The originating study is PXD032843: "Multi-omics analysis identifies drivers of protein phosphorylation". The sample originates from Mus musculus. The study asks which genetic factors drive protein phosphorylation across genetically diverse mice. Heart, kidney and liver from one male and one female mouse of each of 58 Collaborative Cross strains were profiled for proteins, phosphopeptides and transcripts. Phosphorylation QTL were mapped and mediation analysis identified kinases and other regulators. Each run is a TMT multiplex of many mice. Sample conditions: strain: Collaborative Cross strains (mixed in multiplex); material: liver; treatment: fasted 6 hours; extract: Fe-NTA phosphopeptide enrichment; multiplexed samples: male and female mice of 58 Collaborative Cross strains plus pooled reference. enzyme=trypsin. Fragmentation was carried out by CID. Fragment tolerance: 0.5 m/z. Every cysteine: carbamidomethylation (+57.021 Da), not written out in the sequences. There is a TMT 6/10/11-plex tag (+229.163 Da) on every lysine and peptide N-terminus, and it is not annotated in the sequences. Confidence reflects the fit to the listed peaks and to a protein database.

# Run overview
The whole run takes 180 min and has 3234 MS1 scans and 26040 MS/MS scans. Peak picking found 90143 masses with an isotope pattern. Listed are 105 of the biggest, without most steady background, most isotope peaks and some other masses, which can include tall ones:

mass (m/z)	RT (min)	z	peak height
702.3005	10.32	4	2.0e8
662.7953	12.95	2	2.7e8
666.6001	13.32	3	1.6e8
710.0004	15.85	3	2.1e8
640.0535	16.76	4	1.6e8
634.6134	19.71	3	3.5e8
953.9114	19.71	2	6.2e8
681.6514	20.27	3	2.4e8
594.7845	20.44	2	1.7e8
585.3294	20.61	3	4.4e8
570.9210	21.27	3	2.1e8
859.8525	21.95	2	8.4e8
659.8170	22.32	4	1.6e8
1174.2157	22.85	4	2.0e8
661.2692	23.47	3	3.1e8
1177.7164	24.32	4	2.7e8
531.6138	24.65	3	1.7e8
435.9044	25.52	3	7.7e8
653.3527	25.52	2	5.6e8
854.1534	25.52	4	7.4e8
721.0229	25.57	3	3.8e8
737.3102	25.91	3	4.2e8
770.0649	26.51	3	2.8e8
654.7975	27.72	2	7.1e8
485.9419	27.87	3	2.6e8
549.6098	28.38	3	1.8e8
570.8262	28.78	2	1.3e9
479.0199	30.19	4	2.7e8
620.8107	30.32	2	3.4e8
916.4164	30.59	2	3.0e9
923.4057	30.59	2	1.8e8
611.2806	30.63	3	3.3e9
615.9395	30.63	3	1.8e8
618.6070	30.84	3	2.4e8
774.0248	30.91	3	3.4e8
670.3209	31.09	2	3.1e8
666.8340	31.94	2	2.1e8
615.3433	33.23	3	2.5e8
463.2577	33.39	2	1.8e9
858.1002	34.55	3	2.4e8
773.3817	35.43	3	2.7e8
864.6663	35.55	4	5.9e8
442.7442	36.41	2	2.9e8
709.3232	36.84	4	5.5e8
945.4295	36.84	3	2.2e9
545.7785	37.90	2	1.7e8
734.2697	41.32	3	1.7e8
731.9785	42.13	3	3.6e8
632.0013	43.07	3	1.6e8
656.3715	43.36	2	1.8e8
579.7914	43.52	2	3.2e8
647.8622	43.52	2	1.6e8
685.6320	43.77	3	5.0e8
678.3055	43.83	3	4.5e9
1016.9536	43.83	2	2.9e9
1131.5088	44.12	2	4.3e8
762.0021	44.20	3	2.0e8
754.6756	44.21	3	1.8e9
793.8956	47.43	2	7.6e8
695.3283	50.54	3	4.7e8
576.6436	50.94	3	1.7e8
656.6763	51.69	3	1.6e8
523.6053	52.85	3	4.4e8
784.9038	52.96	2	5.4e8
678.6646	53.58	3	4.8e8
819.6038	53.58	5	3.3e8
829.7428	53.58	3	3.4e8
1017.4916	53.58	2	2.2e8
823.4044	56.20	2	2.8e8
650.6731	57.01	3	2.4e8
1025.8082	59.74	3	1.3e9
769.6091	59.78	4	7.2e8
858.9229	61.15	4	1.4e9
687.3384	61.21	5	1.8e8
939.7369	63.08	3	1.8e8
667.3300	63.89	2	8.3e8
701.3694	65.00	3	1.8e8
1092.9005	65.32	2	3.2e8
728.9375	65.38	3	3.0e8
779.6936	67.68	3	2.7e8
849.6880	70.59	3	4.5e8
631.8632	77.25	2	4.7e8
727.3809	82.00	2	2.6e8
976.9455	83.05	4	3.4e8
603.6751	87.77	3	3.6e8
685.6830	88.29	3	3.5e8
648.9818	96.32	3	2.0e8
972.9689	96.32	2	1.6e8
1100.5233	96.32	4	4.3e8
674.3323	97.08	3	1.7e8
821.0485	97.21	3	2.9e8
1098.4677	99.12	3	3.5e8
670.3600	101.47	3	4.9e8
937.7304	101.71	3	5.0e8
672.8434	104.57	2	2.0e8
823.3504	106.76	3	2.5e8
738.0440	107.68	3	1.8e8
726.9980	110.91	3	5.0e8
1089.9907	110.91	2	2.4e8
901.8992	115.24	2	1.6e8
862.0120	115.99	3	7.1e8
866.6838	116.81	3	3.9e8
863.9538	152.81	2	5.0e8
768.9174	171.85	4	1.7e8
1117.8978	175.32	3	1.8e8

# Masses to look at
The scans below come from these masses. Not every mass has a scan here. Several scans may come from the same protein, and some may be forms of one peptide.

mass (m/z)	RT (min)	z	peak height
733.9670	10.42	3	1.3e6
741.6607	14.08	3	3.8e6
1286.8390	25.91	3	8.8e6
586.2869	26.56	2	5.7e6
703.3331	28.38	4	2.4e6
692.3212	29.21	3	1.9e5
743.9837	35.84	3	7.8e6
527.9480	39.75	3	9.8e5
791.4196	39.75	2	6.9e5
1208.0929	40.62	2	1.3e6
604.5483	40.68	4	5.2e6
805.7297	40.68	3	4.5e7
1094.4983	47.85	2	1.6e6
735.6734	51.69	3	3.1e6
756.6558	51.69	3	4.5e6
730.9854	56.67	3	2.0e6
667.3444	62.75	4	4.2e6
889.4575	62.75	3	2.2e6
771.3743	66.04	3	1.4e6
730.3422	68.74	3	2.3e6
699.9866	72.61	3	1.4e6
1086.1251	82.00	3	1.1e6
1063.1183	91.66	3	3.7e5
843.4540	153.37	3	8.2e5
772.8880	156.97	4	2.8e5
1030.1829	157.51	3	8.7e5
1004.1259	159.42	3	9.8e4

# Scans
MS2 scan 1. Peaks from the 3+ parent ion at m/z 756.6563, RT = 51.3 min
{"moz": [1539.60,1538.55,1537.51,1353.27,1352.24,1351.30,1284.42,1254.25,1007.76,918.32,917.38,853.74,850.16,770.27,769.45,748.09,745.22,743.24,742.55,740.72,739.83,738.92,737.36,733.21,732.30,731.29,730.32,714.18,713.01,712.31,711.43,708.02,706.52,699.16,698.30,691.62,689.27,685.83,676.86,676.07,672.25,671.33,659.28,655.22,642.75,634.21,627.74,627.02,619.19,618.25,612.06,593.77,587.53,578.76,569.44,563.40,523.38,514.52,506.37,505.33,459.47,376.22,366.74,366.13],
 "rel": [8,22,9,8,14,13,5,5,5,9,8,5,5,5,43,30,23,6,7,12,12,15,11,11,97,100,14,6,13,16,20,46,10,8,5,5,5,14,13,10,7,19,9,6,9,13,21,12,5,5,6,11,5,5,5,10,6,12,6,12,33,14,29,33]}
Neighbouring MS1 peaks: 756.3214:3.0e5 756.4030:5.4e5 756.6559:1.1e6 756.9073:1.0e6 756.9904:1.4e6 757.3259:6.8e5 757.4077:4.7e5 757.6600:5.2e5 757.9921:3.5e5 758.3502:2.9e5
Matched peaks: 376.22: y1 | 505.33: y2 | 634.21: y3 | 731.29: y4 | 366.13: y4²⁺ | 917.38: y5 | 459.47: y5²⁺ | 523.38: y6²⁺ | 587.53: y7²⁺ | 850.16: y11²⁺ | 612.06: b8²⁺ | 1351.30: b9 | 676.07: b9²⁺ | 1537.51: b10 | 769.45: b10²⁺ | 642.75: y8-H2O²⁺ | 563.40: b8-H3PO4²⁺ | 627.02: b9-H3PO4²⁺
Rank 1: TAS(+79.97)DS(+79.97)DEQQWPEEK 0.65; else T(+79.97)ASDS(+79.97)DEQQWPEEK 0.25; else T(+79.97)AS(+79.97)DSDEQQWPEEK 0.10
Positional isomers that this scan does not fully resolve.
Source protein: Sister chromatid cohesion protein PDS5 homolog B (Pds5b, Q4VA53)

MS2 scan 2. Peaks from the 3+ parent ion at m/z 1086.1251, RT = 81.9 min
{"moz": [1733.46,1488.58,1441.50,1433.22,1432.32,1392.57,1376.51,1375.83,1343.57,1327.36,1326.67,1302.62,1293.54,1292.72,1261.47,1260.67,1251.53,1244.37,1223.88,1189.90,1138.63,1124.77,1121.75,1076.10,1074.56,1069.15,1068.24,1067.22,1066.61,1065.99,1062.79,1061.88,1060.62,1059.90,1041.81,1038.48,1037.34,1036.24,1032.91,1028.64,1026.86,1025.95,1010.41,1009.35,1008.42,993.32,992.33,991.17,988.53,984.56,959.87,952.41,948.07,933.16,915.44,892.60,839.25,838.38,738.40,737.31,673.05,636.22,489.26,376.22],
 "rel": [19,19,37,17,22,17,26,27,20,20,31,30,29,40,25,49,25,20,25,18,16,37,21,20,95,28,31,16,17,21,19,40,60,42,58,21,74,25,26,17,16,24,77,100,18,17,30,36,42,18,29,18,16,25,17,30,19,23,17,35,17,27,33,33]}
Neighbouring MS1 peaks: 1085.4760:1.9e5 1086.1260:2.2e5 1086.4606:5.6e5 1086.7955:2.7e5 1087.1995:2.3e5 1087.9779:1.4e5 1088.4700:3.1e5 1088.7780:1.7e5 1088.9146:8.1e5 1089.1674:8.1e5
Matched peaks: 376.22: y1 | 489.26: y2 | 636.22: y3 | 737.31: y4 | 838.38: y5 | 952.41: y6 | 1009.35: y7 | 933.16: b6 | 1244.37: b9 | 1488.58: b11 | 988.53: b15²⁺ | 1074.56: b17²⁺ | 1124.77: b18²⁺ | 1260.67: b21²⁺ | 1441.50: b24²⁺ | 1343.57: y23-H3PO4²⁺ | 1037.34: b16-H2O²⁺ | 1025.95: b17-H3PO4²⁺ | 1065.99: b17-H2O²⁺ | 1251.53: b21-H2O²⁺ | 915.44: b14-H2O²⁺ or b6-H2O | 1392.57: y23²⁺ or y11-NH3 | 738.40: y4 13C | 1010.41: y7 13C
Rank 1: NEEDSEGS(+79.97)SDEDEDEDGVGNTTFLK 0.40; else NEEDS(+79.97)EGSSDEDEDEDGVGNTTFLK 0.30; else NEEDSEGSS(+79.97)DEDEDEDGVGNTTFLK 0.25
Positional isomers that this scan does not fully resolve.
Source protein: Eukaryotic translation initiation factor 3 subunit C (Eif3c, Q8R1B4)

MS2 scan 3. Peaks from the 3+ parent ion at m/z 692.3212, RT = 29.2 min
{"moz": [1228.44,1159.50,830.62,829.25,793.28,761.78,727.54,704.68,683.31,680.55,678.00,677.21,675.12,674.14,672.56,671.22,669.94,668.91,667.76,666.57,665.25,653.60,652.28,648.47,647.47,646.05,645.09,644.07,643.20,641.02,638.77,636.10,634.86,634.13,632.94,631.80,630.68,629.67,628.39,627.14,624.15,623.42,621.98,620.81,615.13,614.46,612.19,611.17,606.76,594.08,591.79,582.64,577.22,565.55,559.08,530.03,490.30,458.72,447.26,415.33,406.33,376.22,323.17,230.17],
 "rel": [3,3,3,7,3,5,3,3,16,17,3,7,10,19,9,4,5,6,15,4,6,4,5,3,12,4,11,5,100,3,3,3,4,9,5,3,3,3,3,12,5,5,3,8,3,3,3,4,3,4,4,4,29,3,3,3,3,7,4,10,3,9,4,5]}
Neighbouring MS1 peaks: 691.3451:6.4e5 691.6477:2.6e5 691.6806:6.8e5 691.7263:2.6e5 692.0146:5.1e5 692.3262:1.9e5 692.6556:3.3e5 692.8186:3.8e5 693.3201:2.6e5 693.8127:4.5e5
Matched peaks: 376.22: y1 | 645.09: y4 | 829.25: y6 | 415.33: y6²⁺ | 458.72: y7²⁺ | 672.56: b10²⁺ | 627.14: y4-H2O | 683.31: y12-H3PO4²⁺ | 594.08: b3-H2O | 646.05: y4 13C
Rank 1: SQS(+79.97)DS(+79.97)PPASPSPTAK 0.45; else S(+79.97)QSDS(+79.97)PPASPSPTAK 0.30; else SQSDS(+79.97)PPAS(+79.97)PSPTAK 0.15
Positional isomers that this scan does not fully resolve.
Source protein: Protein phosphatase 1, regulatory subunit 12B (Ppp1r12b, A0A571BGD8)

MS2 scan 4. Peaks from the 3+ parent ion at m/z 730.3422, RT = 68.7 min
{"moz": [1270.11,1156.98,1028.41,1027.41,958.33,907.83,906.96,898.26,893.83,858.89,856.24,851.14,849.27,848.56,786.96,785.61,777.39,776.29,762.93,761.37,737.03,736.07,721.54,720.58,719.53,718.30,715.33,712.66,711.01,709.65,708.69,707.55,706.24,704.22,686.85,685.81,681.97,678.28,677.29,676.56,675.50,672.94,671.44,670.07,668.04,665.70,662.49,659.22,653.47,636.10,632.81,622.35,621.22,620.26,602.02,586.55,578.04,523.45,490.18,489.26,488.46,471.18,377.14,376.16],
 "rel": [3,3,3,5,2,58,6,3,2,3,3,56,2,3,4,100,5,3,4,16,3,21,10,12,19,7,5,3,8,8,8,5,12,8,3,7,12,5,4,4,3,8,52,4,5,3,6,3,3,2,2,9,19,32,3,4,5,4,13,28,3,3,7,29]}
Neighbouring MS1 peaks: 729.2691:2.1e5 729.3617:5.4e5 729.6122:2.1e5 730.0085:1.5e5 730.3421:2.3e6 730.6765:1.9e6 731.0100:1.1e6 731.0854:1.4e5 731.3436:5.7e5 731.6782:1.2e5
Matched peaks: 376.16: y1 | 489.26: y2 | 620.26: y3 | 719.53: y4 | 848.56: y5 | 704.22: y10²⁺ | 898.26: b5 | 1027.41: b6 | 671.44: b9²⁺ | 785.61: b11²⁺ | 851.14: b12²⁺ | 907.83: b13²⁺ | 736.07: b10²⁺ or b11-H3PO4²⁺ | 377.14: y1 13C | 490.18: y2 13C | 1028.41: b6 13C
Rank 1: ENET(+79.97)DEENAEVMIK 0.99
Source protein: Regulator of nonsense transcripts 2 (Upf2, A2AT37)

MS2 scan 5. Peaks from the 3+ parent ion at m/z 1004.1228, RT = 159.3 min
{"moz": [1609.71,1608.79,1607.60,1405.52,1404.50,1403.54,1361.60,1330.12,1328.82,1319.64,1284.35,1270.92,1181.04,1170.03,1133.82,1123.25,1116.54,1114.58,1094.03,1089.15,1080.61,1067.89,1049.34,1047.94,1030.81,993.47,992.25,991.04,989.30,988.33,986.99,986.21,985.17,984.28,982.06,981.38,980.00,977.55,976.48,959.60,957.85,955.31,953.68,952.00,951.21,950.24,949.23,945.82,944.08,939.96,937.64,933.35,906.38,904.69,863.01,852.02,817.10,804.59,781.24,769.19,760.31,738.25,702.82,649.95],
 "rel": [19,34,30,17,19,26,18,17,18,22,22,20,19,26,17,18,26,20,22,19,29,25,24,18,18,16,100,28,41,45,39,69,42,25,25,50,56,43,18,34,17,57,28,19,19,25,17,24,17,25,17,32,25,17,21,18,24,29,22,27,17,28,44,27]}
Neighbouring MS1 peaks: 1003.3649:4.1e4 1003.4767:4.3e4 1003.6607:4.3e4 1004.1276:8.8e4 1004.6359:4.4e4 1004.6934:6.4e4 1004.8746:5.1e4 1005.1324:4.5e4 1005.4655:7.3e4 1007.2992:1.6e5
Matched peaks: 1049.34: y9 | 1403.54: y12 | 702.82: y12²⁺ | 738.25: y13²⁺ | 781.24: b5 | 955.31: b7 | 1607.60: b13 | 804.59: b13²⁺ | 933.35: b15²⁺ | 981.38: b16²⁺ | 1170.03: b19²⁺ | 1319.64: b22²⁺ | 769.19: y7 or b12²⁺ | 1404.50: y12 13C | 1608.79: b13 13C
Rank 1: FFGEASSMTEGYAPCPLS(+79.97)PDLATPR 0.90
Source protein: UV-stimulated scaffold protein A (Uvssa, Q9D479)

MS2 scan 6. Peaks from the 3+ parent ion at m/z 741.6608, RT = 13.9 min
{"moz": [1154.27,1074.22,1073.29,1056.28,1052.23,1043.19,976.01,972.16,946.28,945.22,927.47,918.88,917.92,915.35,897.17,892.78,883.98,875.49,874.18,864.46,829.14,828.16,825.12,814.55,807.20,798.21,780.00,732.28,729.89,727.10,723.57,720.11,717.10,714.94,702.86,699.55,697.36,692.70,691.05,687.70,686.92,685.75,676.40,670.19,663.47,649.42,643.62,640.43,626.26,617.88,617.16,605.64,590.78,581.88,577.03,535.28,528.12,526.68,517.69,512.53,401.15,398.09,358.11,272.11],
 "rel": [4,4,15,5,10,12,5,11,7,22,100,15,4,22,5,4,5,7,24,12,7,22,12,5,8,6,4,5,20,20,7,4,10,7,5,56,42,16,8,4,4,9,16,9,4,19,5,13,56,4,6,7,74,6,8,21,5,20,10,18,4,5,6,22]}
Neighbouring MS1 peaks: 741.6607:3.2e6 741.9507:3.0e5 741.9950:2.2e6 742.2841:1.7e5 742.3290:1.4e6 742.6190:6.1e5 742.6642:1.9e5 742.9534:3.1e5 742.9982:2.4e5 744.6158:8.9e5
Matched peaks: 272.11: y2 | 825.12: y7 | 972.16: y8 | 1043.19: y9 | 358.11: b1 | 828.16: b5 | 915.35: b6 | 1052.23: b7 | 526.68: b7²⁺ | 590.78: b8²⁺ | 626.26: b9²⁺ | 699.55: b10²⁺ | 864.46: b13²⁺ | 892.78: b14²⁺ | 398.09: y4-H3PO4 | 720.11: y6-H2O | 727.10: y7-H3PO4 | 874.18: y8-H3PO4 | 945.22: y9-H3PO4 | 1073.29: y10-H3PO4 | 577.03: y10-H2O²⁺ | 605.64: y11-H3PO4²⁺ | 649.42: y12-H3PO4²⁺ | 897.17: b6-H2O | 927.47: b15-H3PO4²⁺ | 976.01: b16-H3PO4²⁺ | 829.14: b5 13C | 946.28: y9-H3PO4 13C | 1074.22: y10-H3PO4 13C
Rank 1: QPEDESHQAFSQNGS(+79.97)PR 0.99
Source protein: Membrane-associated guanylate kinase, WW and PDZ domain-containing protein 3 (Magi3, Q9EQJ9)

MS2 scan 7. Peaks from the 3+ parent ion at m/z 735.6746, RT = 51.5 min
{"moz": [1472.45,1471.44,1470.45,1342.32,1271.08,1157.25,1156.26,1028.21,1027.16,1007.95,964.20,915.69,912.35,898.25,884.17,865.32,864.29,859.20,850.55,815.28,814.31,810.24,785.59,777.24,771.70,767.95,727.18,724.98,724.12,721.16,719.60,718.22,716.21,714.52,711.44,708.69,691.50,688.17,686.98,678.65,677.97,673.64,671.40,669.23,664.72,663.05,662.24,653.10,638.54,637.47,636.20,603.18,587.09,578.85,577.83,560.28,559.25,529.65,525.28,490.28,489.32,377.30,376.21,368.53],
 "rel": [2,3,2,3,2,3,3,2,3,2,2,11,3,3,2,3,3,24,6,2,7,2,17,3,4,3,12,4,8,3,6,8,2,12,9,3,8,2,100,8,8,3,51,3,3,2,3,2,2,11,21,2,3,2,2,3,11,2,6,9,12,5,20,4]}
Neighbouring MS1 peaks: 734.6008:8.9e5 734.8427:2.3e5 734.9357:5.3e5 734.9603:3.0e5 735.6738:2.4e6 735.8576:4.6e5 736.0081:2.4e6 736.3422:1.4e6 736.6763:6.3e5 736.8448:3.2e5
Against scan 4, the neutral mass is about 16.00 Da heavier. The peaks in common include that scan's b5, b6, b9²⁺, b11²⁺, y1 and y2. Moved by the same mass, divided by the ion's charge: scan 4's b12²⁺ to 859.20, y3 to 636.20.
Matched peaks: 376.21: y1 | 489.32: y2 | 636.20: y3 | 525.28: y7²⁺ | 898.25: b5 | 1027.16: b6 | 1156.26: b7 | 671.40: b9²⁺ | 1470.45: b10 | 785.59: b11²⁺ | 859.20: b12²⁺ | 662.24: b9-H2O²⁺ | 686.98: b10-H3PO4²⁺ | 1471.44: b11-H3PO4 | 727.18: b10-H2O²⁺ or b10-NH3²⁺ | 915.69: b13²⁺ or y13-NH3²⁺ | 377.30: y1 13C | 1157.25: b7 13C | 1472.45: b11-H3PO4 13C
Rank 1: ENET(+79.97)DEENAEVM(+15.99)IK 0.99
Source protein: Regulator of nonsense transcripts 2 (Upf2, A2AT37)

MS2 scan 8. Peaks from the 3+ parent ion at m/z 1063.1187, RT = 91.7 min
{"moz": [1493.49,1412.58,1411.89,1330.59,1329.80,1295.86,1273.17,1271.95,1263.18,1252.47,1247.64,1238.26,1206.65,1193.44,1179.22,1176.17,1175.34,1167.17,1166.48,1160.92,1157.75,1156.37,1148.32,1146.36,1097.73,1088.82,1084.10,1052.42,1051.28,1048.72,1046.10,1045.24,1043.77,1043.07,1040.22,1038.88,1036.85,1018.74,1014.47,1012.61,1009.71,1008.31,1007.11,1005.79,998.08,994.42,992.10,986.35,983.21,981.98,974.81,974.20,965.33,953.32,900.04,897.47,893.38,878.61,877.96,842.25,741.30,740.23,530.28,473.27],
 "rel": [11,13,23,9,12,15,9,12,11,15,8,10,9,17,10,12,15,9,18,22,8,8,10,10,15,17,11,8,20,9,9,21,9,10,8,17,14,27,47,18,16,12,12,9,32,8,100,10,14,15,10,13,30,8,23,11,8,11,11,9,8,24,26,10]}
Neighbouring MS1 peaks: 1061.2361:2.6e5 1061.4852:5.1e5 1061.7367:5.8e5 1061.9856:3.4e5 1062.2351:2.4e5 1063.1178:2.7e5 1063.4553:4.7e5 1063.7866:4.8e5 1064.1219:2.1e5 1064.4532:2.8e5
Matched peaks: 530.28: y3 | 994.42: y7 | 1148.32: y17²⁺ | 842.25: b12²⁺ | 900.04: b13²⁺ | 1097.73: b16²⁺ | 1329.80: b20²⁺ | 1048.72: b16-H3PO4²⁺
Rank 1: LDSSEMDHS(+79.97)ENEDYTMSS(+79.97)PLPGK 0.45; else LDSS(+79.97)EMDHSENEDYTMSS(+79.97)PLPGK 0.15; else LDS(+79.97)SEMDHSENEDYTMSS(+79.97)PLPGK 0.15
Positional isomers that this scan does not fully resolve.
Source protein: Sister chromatid cohesion protein PDS5 homolog B (Pds5b, Q4VA53), if the peptide is right

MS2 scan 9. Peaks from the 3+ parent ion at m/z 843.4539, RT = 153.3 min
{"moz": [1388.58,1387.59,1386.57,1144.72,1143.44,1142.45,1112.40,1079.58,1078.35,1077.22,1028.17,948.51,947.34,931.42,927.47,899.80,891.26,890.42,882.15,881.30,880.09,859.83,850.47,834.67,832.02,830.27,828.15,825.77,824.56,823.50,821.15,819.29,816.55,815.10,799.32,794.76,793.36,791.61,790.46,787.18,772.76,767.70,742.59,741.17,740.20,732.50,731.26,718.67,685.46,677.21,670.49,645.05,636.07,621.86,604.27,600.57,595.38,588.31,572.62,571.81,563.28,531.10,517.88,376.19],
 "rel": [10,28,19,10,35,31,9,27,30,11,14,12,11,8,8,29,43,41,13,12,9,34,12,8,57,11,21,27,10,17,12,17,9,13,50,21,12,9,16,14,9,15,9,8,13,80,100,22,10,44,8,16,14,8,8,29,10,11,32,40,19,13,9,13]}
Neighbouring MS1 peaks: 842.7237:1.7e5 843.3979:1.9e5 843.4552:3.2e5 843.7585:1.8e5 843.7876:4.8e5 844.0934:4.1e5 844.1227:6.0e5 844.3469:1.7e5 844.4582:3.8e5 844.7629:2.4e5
Matched peaks: 731.26: y6 | 830.27: y7 | 931.42: y8 | 1142.45: y10 | 571.81: y10²⁺ | 677.21: y12²⁺ | 819.29: y15²⁺ | 891.26: b6 | 1386.57: b11 | 742.59: b12²⁺ | 799.32: b13²⁺ | 899.80: b15²⁺ | 793.36: b6-H3PO4 | 1078.35: b9-H3PO4 | 588.31: b10-H3PO4²⁺ | 645.05: b11-H3PO4²⁺ | 790.46: b13-H2O²⁺ | 890.42: b7-H3PO4 or b15-H2O²⁺
Rank 1: LVGT(+79.97)PNPSTPLPNTVPQFIAR 0.70; else LVGTPNPST(+79.97)PLPNTVPQFIAR 0.15; else LVGTPNPS(+79.97)TPLPNTVPQFIAR 0.05
Positional isomers that this scan does not fully resolve.
Source protein: RNA-binding protein with multiple splicing (Rbpms, Q9WVB0)

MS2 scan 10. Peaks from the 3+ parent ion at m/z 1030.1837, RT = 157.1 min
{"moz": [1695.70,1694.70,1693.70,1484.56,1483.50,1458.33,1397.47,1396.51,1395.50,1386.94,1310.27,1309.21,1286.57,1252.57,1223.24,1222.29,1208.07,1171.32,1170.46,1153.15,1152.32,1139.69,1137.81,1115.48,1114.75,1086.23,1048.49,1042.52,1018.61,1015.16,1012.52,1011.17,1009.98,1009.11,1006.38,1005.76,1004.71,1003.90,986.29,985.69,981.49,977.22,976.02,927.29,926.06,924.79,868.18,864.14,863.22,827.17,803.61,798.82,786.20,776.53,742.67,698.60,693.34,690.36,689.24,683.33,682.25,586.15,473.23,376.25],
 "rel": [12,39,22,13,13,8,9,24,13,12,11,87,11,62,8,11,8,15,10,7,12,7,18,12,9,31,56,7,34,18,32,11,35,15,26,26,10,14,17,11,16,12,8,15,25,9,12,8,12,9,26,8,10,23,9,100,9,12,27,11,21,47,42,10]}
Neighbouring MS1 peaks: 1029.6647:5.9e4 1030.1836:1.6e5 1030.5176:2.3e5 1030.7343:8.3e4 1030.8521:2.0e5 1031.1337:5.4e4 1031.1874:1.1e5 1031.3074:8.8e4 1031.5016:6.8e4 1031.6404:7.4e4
Matched peaks: 682.25: y6 | 1170.46: y10 | 586.15: y10²⁺ | 1395.50: y12 | 698.60: y12²⁺ | 803.61: y14²⁺ | 868.18: y15²⁺ | 924.79: y16²⁺ | 981.49: y17²⁺ | 473.23: b2 | 1483.50: b11 | 1693.70: b13 | 1252.57: b20²⁺ | 798.82: b13-H3PO4²⁺ | 683.33: y6 13C | 1484.56: b11 13C
Rank 1: ENSGS(+79.97)LETINEPIPQPM(+15.99)PFPPSIIR 0.50; else ENS(+79.97)GSLETINEPIPQPM(+15.99)PFPPSIIR 0.35
Positional isomers that this scan does not fully resolve.
Source protein: Membrane-associated guanylate kinase, WW and PDZ domain-containing protein 3 (Magi3, Q9EQJ9)

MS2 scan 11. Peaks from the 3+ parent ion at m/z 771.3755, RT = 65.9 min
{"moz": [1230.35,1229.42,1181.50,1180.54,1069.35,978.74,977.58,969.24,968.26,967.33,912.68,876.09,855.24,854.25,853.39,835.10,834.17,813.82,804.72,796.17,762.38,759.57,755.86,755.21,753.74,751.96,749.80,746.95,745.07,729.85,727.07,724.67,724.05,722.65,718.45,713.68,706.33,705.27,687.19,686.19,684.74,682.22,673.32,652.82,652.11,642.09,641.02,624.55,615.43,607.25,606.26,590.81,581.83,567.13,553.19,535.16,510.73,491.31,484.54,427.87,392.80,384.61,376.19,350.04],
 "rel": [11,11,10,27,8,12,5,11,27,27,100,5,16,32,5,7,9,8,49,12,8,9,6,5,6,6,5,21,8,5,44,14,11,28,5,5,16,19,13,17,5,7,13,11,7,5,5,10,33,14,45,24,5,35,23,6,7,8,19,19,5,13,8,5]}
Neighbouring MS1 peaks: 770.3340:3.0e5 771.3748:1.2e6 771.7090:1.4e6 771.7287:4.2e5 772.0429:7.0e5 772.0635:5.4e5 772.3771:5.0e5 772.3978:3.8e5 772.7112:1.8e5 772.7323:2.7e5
Matched peaks: 376.19: y1 | 491.31: y2 | 606.26: y3 | 705.27: y4 | 834.17: y5 | 673.32: y9²⁺ | 729.85: y10²⁺ | 813.82: y12²⁺ | 686.19: b5 | 967.33: b8 | 484.54: b8²⁺ | 804.72: b13²⁺ or b14-H3PO4²⁺ | 854.25: b7 or b14²⁺ | 607.25: y3 13C
Rank 1: GGIDNPAITS(+79.97)DQEVDDK 0.85; else GGIDNPAIT(+79.97)SDQEVDDK 0.15
Positional isomers that this scan does not fully resolve.
Source protein: Rho GTPase-activating protein 5 (Arhgap5, P97393)

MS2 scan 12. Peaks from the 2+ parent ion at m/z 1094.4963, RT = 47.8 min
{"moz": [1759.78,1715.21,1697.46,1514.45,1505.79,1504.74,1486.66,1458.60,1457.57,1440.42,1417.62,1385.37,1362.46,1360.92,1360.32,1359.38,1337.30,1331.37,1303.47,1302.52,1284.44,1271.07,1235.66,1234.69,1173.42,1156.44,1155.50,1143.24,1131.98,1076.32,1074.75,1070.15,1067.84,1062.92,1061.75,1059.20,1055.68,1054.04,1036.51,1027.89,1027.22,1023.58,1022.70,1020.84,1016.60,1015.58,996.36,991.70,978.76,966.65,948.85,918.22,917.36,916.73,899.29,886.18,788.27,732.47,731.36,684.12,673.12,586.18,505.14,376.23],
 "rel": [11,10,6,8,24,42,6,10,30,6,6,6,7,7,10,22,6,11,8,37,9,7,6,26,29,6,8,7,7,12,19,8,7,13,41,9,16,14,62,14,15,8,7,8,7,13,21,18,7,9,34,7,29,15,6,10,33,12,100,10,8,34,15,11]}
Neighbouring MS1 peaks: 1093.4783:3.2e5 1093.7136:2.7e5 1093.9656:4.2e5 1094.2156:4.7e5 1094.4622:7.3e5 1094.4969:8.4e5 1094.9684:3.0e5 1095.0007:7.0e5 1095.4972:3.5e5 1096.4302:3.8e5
Matched peaks: 376.23: y1 | 505.14: y2 | 731.36: y4 | 1302.52: y8 | 1417.62: y9 | 1504.74: y10 | 684.12: b4 | 886.18: b6 | 1143.24: b8 | 1457.57: b10 | 899.29: y5-H2O | 1155.50: y7-H2O | 1284.44: y8-H2O | 1486.66: y10-H2O | 1759.78: y13-H3PO4 | 586.18: b4-H3PO4 | 673.12: b5-H3PO4 | 788.27: b6-H3PO4 | 1359.38: b10-H3PO4 | 1440.42: b10-NH3 | 917.36: y5 or b7-H3PO4 | 1173.42: b9-H3PO4 or y7 | 732.47: y4 13C | 1303.47: y8 13C | 1360.32: b10-H3PO4 13C | 1458.60: b10 13C | 1505.79: y10 13C
Rank 1: TAS(+79.97)DSDEQQWPEEK 0.65; else T(+79.97)ASDSDEQQWPEEK 0.20; else TASDS(+79.97)DEQQWPEEK 0.10
Positional isomers that this scan does not fully resolve.
Source protein: Sister chromatid cohesion protein PDS5 homolog B (Pds5b, Q4VA53)

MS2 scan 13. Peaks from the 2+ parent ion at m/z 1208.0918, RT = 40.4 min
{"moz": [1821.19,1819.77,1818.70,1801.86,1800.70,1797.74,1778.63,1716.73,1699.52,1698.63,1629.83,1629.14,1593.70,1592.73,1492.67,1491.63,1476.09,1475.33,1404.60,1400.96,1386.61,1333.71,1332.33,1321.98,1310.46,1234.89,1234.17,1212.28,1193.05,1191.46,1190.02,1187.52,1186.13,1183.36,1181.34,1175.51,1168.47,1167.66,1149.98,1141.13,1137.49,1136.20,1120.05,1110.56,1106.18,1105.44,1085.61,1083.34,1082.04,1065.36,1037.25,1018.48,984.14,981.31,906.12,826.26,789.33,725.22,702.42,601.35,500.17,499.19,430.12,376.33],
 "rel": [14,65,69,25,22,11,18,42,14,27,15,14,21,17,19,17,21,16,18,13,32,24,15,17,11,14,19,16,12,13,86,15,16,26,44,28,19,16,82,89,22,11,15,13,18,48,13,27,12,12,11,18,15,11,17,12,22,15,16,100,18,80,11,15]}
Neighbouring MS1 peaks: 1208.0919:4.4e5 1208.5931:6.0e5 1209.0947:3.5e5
Matched peaks: 376.33: y1 | 601.35: y3 | 702.42: y4 | 789.33: y5 | 1018.48: y7 | 1105.44: y8 | 1333.71: y10 | 1404.60: y11 | 1491.63: y12 | 1592.73: y13 | 1818.70: y15 | 430.12: b2 | 1181.34: b9 | 1310.46: b10 | 1800.70: y15-H2O | 499.19: b3-H3PO4 | 725.22: b5-H3PO4 | 826.26: b6-H3PO4 | 906.12: b6-H2O | 1083.34: b9-H3PO4 | 1212.28: b10-H3PO4 | 1716.73: b15-H3PO4 | 1797.74: b15-NH3 | 500.17: b3-H3PO4 13C | 1492.67: y12 13C | 1593.70: y13 13C | 1801.86: y15-H2O 13C | 1819.77: y15 13C
Rank 1: AES(+79.97)PETSAVESTQSTPQK 0.99
Source protein: Sister chromatid cohesion protein PDS5 homolog B (Pds5b, Q4VA53)

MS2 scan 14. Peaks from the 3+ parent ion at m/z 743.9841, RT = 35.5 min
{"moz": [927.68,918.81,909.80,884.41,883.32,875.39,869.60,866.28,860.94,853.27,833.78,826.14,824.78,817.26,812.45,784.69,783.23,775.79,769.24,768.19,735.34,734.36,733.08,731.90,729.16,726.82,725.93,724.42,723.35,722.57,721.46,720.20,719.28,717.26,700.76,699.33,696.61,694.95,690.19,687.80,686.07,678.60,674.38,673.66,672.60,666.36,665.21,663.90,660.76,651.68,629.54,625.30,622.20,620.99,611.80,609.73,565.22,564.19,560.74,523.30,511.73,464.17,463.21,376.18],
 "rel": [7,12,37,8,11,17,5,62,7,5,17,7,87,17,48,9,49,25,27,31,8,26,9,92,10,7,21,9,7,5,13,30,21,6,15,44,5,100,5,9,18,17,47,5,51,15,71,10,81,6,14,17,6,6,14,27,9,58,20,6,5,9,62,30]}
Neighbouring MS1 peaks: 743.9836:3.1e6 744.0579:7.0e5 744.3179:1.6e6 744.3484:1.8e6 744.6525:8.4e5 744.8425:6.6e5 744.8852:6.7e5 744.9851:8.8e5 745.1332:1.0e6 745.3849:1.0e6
Matched peaks: 376.18: y1 | 463.21: y2 | 665.21: y4 | 812.45: y5 | 883.32: y6 | 609.73: b8²⁺ | 674.38: b9²⁺ | 783.23: b11²⁺ | 833.78: b12²⁺ | 927.68: b14²⁺ | 723.35: b5-H3PO4 | 560.74: b8-H3PO4²⁺ | 625.30: b9-H3PO4²⁺ | 660.76: b10-H3PO4²⁺ | 700.76: b10-H2O²⁺ | 734.36: b11-H3PO4²⁺ | 784.69: b12-H3PO4²⁺ | 875.39: b13-H2O²⁺ | 918.81: b14-H2O²⁺ | 564.19: y3 or y8²⁺ | 464.17: y2 13C | 666.36: y4 13C
Rank 1: THS(+79.97)DAS(+79.97)DDEAFTTSK 0.65; else T(+79.97)HSDAS(+79.97)DDEAFTTSK 0.30
Positional isomers that this scan does not fully resolve.
Source protein: Rho GTPase-activating protein 5 (Arhgap5, P97393)

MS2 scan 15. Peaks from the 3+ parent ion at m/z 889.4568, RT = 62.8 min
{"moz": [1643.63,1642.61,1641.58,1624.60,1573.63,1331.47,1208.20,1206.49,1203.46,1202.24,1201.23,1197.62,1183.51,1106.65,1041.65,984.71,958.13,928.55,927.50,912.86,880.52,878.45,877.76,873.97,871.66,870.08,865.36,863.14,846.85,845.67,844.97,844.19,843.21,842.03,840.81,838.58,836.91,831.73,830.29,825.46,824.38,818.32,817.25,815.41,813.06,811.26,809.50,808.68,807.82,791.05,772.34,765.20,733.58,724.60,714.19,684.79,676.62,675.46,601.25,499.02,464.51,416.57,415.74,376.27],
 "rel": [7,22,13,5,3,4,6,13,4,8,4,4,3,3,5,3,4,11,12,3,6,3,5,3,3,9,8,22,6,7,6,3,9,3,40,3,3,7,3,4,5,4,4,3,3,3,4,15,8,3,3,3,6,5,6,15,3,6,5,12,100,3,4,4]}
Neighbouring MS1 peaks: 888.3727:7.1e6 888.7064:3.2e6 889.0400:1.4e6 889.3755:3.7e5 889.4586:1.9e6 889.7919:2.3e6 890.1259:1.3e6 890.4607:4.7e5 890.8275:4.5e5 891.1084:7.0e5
Matched peaks: 376.27: y1 | 830.29: y3 | 415.74: y3²⁺ | 927.50: y4 | 464.51: y4²⁺ | 714.19: b4 | 843.21: b5 | 499.02: y5-H3PO4²⁺ | 684.79: y8-H3PO4²⁺ | 863.14: y11-H3PO4²⁺ | 1641.58: b12-H3PO4 | 870.08: b12²⁺ or b13-H3PO4²⁺ | 844.19: b5 13C
Rank 1: EELLENEDEQNS(+79.97)PPKK 0.99
Source protein: Sister chromatid cohesion protein PDS5 homolog B (Pds5b, Q4VA53)

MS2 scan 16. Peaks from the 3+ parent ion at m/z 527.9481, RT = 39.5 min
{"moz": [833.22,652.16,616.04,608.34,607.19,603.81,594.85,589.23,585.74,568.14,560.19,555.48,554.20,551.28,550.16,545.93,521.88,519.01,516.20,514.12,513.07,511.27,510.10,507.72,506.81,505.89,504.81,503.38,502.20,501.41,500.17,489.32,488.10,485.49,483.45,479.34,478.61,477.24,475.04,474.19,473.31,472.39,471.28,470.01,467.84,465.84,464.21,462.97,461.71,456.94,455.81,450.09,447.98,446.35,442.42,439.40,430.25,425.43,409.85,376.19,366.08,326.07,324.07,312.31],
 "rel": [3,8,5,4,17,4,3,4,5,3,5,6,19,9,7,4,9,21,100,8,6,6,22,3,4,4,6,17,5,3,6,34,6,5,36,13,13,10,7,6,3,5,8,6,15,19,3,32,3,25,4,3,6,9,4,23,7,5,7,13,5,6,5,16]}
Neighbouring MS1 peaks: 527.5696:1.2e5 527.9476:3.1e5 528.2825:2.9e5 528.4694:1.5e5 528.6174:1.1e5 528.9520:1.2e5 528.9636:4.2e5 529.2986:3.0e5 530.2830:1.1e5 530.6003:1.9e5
Matched peaks: 376.19: y1 | 462.97: y2 | 550.16: y3 | 607.19: y4 | 833.22: y6 | 465.84: y7²⁺ | 471.28: b2 | 652.16: b3 | 589.23: y4-H2O | 554.20: b3-H3PO4 | 439.40: b6-H3PO4²⁺ | 479.34: b6-H2O²⁺ | 467.84: b7-H3PO4²⁺ | 551.28: b8-H2O²⁺ | 521.88: parent-H2O³⁺ | 608.34: y4 13C
Rank 1: QLT(+79.97)PPEGSSK 0.99
Source protein: Eukaryotic translation initiation factor 3 subunit C (Eif3c, Q8R1B4)

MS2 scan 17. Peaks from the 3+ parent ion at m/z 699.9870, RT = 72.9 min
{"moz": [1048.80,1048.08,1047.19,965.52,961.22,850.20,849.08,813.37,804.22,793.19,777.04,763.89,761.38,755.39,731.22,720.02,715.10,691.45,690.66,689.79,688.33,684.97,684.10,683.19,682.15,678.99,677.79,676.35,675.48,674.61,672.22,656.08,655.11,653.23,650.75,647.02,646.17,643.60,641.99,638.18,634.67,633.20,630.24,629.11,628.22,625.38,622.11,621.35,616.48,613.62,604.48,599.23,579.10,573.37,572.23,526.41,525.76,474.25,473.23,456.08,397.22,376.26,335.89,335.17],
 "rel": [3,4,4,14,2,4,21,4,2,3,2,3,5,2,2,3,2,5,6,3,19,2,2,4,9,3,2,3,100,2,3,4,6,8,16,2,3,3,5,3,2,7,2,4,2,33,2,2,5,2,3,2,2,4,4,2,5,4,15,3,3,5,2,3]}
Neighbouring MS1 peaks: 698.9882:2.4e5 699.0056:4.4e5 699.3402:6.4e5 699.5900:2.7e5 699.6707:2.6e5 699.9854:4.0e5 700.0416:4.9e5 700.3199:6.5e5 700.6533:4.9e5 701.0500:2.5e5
Matched peaks: 376.26: y1 | 473.23: y2 | 633.20: y3 | 793.19: y4 | 625.38: y8²⁺ | 689.79: y9²⁺ | 849.08: b5 | 474.25: y2 13C | 850.20: b5 13C
Rank 1: S(+79.97)PPEEPPDFCCPK 0.99
Source protein: NF-kappa-B essential modulator (Ikbkg, O88522)

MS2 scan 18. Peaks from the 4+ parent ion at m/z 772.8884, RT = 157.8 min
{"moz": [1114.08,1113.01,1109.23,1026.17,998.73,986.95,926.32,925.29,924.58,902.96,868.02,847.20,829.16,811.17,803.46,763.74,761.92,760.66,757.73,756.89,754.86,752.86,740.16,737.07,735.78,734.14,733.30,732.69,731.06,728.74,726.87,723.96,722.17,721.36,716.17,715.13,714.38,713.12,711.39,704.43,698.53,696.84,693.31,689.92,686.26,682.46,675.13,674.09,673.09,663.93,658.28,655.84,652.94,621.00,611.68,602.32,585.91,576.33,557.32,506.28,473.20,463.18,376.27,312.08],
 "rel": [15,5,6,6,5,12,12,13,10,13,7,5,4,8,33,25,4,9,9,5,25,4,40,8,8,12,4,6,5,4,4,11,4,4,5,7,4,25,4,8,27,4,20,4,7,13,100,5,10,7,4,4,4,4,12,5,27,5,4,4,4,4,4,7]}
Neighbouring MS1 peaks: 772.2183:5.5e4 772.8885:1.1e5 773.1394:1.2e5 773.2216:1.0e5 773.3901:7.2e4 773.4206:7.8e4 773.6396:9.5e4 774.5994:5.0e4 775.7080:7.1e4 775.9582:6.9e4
Matched peaks: 682.46: y6 | 585.91: y10²⁺ | 698.53: y12²⁺ | 754.86: y13²⁺ | 803.46: y14²⁺ | 868.02: y15²⁺ | 925.29: y16²⁺ | 473.20: b2 | 686.26: b5-H3PO4
Rank 1: ENS(+79.97)GSLETINEPIPQPM(+15.99)PFPPSIIR 0.35; else ENSGS(+79.97)LETINEPIPQPM(+15.99)PFPPSIIR 0.35; else ENSGSLET(+79.97)INEPIPQPM(+15.99)PFPPSIIR 0.25
Positional isomers that this scan does not fully resolve.
Source protein: Membrane-associated guanylate kinase, WW and PDZ domain-containing protein 3 (Magi3, Q9EQJ9)

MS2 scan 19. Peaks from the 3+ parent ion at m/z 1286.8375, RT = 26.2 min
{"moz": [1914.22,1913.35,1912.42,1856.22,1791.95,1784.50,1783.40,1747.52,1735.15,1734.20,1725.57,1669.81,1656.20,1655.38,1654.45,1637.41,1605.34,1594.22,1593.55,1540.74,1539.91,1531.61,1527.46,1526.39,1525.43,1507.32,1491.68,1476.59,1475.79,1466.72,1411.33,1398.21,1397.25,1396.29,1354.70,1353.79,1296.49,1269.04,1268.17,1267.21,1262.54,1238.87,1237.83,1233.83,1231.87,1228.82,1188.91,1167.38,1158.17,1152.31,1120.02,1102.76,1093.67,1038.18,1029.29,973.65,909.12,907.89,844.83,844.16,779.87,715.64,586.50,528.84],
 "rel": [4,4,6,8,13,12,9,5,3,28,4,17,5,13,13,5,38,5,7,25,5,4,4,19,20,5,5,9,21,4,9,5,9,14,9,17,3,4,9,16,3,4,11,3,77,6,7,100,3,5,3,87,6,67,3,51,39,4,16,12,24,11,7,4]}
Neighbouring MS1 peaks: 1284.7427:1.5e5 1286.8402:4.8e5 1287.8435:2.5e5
Matched peaks: none
Rank 1: not identified

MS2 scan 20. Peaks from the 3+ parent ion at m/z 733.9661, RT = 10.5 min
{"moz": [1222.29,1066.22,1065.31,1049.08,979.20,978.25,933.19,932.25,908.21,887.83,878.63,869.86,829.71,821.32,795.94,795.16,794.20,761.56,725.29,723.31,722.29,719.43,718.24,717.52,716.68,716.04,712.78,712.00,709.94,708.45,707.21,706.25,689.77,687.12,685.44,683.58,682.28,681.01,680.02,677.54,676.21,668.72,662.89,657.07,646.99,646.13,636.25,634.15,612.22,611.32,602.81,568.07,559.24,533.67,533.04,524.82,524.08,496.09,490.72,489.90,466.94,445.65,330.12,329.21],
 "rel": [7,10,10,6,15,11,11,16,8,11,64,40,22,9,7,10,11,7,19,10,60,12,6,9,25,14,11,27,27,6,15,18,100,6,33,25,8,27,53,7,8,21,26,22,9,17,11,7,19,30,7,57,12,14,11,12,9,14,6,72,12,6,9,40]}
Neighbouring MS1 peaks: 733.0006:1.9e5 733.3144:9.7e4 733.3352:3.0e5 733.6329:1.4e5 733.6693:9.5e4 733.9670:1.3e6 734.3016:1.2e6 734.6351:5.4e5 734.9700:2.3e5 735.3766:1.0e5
Matched peaks: 329.21: y3 | 496.09: y4 | 680.02: y6 | 794.20: y7 | 524.82: y9²⁺ | 568.07: y10²⁺ | 1222.29: y11 | 706.25: b4 | 978.25: b7 | 489.90: b7²⁺ | 1065.31: b8 | 602.81: y11-H2O²⁺ | 712.00: b12-H3PO4²⁺ | 611.32: b10-H3PO4²⁺ or y11²⁺ | 681.01: y6 13C
Rank 1: M(+15.99)ETVSNASSS(+79.97)SNPSS(+79.97)PGR 0.35; else M(+15.99)ETVSNASSSS(+79.97)NPSS(+79.97)PGR 0.25; else M(+15.99)ETVSNASS(+79.97)SSNPSS(+79.97)PGR 0.20; else M(+15.99)ETVSNAS(+79.97)SSSNPSS(+79.97)PGR 0.05
Positional isomers that this scan does not fully resolve.
Source protein: Sister chromatid cohesion protein PDS5 homolog B (Pds5b, Q4VA53)

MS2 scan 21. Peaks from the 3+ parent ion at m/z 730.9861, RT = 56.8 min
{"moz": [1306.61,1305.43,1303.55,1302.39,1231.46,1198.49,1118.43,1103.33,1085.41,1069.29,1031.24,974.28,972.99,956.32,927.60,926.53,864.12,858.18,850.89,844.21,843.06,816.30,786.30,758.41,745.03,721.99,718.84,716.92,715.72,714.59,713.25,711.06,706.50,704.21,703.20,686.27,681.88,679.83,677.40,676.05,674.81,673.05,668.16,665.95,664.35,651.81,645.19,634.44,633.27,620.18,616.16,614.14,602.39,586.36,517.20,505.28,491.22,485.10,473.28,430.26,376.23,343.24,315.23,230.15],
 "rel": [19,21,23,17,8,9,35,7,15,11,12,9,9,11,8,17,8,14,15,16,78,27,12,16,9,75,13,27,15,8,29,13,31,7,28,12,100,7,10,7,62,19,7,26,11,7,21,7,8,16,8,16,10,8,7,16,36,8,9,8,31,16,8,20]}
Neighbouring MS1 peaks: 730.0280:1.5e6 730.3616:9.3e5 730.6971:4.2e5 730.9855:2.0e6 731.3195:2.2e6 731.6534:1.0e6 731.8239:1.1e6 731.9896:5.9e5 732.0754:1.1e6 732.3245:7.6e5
Matched peaks: 376.23: y1 | 491.22: y2 | 620.18: y3 | 864.12: y5 | 674.81: y9²⁺ | 858.18: y12²⁺ | 843.06: b5 | 1069.29: b7 | 1198.49: b8 | 664.35: b9²⁺ | 786.30: b11²⁺ | 850.89: b12²⁺ | 473.28: y2-H2O | 679.83: b10-H3PO4²⁺ | 844.21: b5 13C
Rank 1: MDS(+79.97)SLPEEEEDEDK 0.60; else MDSS(+79.97)LPEEEEDEDK 0.35
Positional isomers that this scan does not fully resolve.
Source protein: Membrane-associated guanylate kinase, WW and PDZ domain-containing protein 3 (Magi3, Q9EQJ9)

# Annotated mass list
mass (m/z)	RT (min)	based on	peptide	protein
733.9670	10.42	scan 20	M(+15.99)ETVSNASSS(+79.97)SNPSS(+79.97)PGR (site uncertain)	Pds5b
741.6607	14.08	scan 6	QPEDESHQAFSQNGS(+79.97)PR	Magi3
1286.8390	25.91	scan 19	unassigned	-
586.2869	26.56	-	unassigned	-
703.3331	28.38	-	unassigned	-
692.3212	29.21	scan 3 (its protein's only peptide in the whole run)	SQS(+79.97)DS(+79.97)PPASPSPTAK (site uncertain)	Ppp1r12b (rests on one peptide)
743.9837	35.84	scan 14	THS(+79.97)DAS(+79.97)DDEAFTTSK (site uncertain)	Arhgap5
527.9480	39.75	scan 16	QLT(+79.97)PPEGSSK	Eif3c
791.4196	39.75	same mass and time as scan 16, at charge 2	QLT(+79.97)PPEGSSK	Eif3c
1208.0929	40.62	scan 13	AES(+79.97)PETSAVESTQSTPQK	Pds5b
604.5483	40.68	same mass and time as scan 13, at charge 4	AES(+79.97)PETSAVESTQSTPQK	Pds5b
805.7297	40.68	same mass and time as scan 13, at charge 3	AES(+79.97)PETSAVESTQSTPQK	Pds5b
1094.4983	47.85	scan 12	TAS(+79.97)DSDEQQWPEEK (site uncertain)	Pds5b
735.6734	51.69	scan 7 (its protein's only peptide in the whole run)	ENET(+79.97)DEENAEVM(+15.99)IK	Upf2 (rests on one peptide)
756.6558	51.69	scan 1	TAS(+79.97)DS(+79.97)DEQQWPEEK (site uncertain)	Pds5b
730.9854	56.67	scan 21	MDS(+79.97)SLPEEEEDEDK (site uncertain)	Magi3
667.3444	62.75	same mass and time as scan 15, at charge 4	EELLENEDEQNS(+79.97)PPKK	Pds5b
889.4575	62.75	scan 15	EELLENEDEQNS(+79.97)PPKK	Pds5b
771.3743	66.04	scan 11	GGIDNPAITS(+79.97)DQEVDDK (site uncertain)	Arhgap5
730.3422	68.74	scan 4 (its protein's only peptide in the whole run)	ENET(+79.97)DEENAEVMIK	Upf2 (rests on one peptide)
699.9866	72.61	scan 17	S(+79.97)PPEEPPDFCCPK	Ikbkg
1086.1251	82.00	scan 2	NEEDSEGS(+79.97)SDEDEDEDGVGNTTFLK (site uncertain)	Eif3c
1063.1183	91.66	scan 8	LDSSEMDHS(+79.97)ENEDYTMSS(+79.97)PLPGK (only a guess)	Pds5b, if the peptide is right
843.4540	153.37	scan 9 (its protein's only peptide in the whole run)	LVGT(+79.97)PNPSTPLPNTVPQFIAR (site uncertain)	Rbpms (rests on one peptide)
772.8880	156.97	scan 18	ENS(+79.97)GSLETINEPIPQPM(+15.99)PFPPSIIR (site uncertain)	Magi3
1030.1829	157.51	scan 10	ENSGS(+79.97)LETINEPIPQPM(+15.99)PFPPSIIR (site uncertain)	Magi3
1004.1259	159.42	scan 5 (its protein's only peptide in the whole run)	FFGEASSMTEGYAPCPLS(+79.97)PDLATPR	Uvssa (rests on one peptide)

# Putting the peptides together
- Scans 1, 12, 13, 15 and 20: 4 peptides of Sister chromatid cohesion protein PDS5 homolog B (Pds5b, Q4VA53). These scans cover residues 1152-1169, 1253-1266, 1270-1285 and 1354-1371 of its 1446 residues. Scan 8 may belong here too.
- Scans 2 and 16: 2 peptides of Eukaryotic translation initiation factor 3 subunit C (Eif3c, Q8R1B4). These scans cover residues 174-198 and 520-529 of its 911 residues.
- Scans 6, 10, 18 and 21: 3 peptides of Membrane-associated guanylate kinase, WW and PDZ domain-containing protein 3 (Magi3, Q9EQJ9). These scans cover residues 234-247, 675-699 and 819-835 of its 1476 residues.
- Scans 11 and 14: 2 peptides of Rho GTPase-activating protein 5 (Arhgap5, P97393). These scans cover residues 1172-1186 and 1210-1226 of its 1503 residues.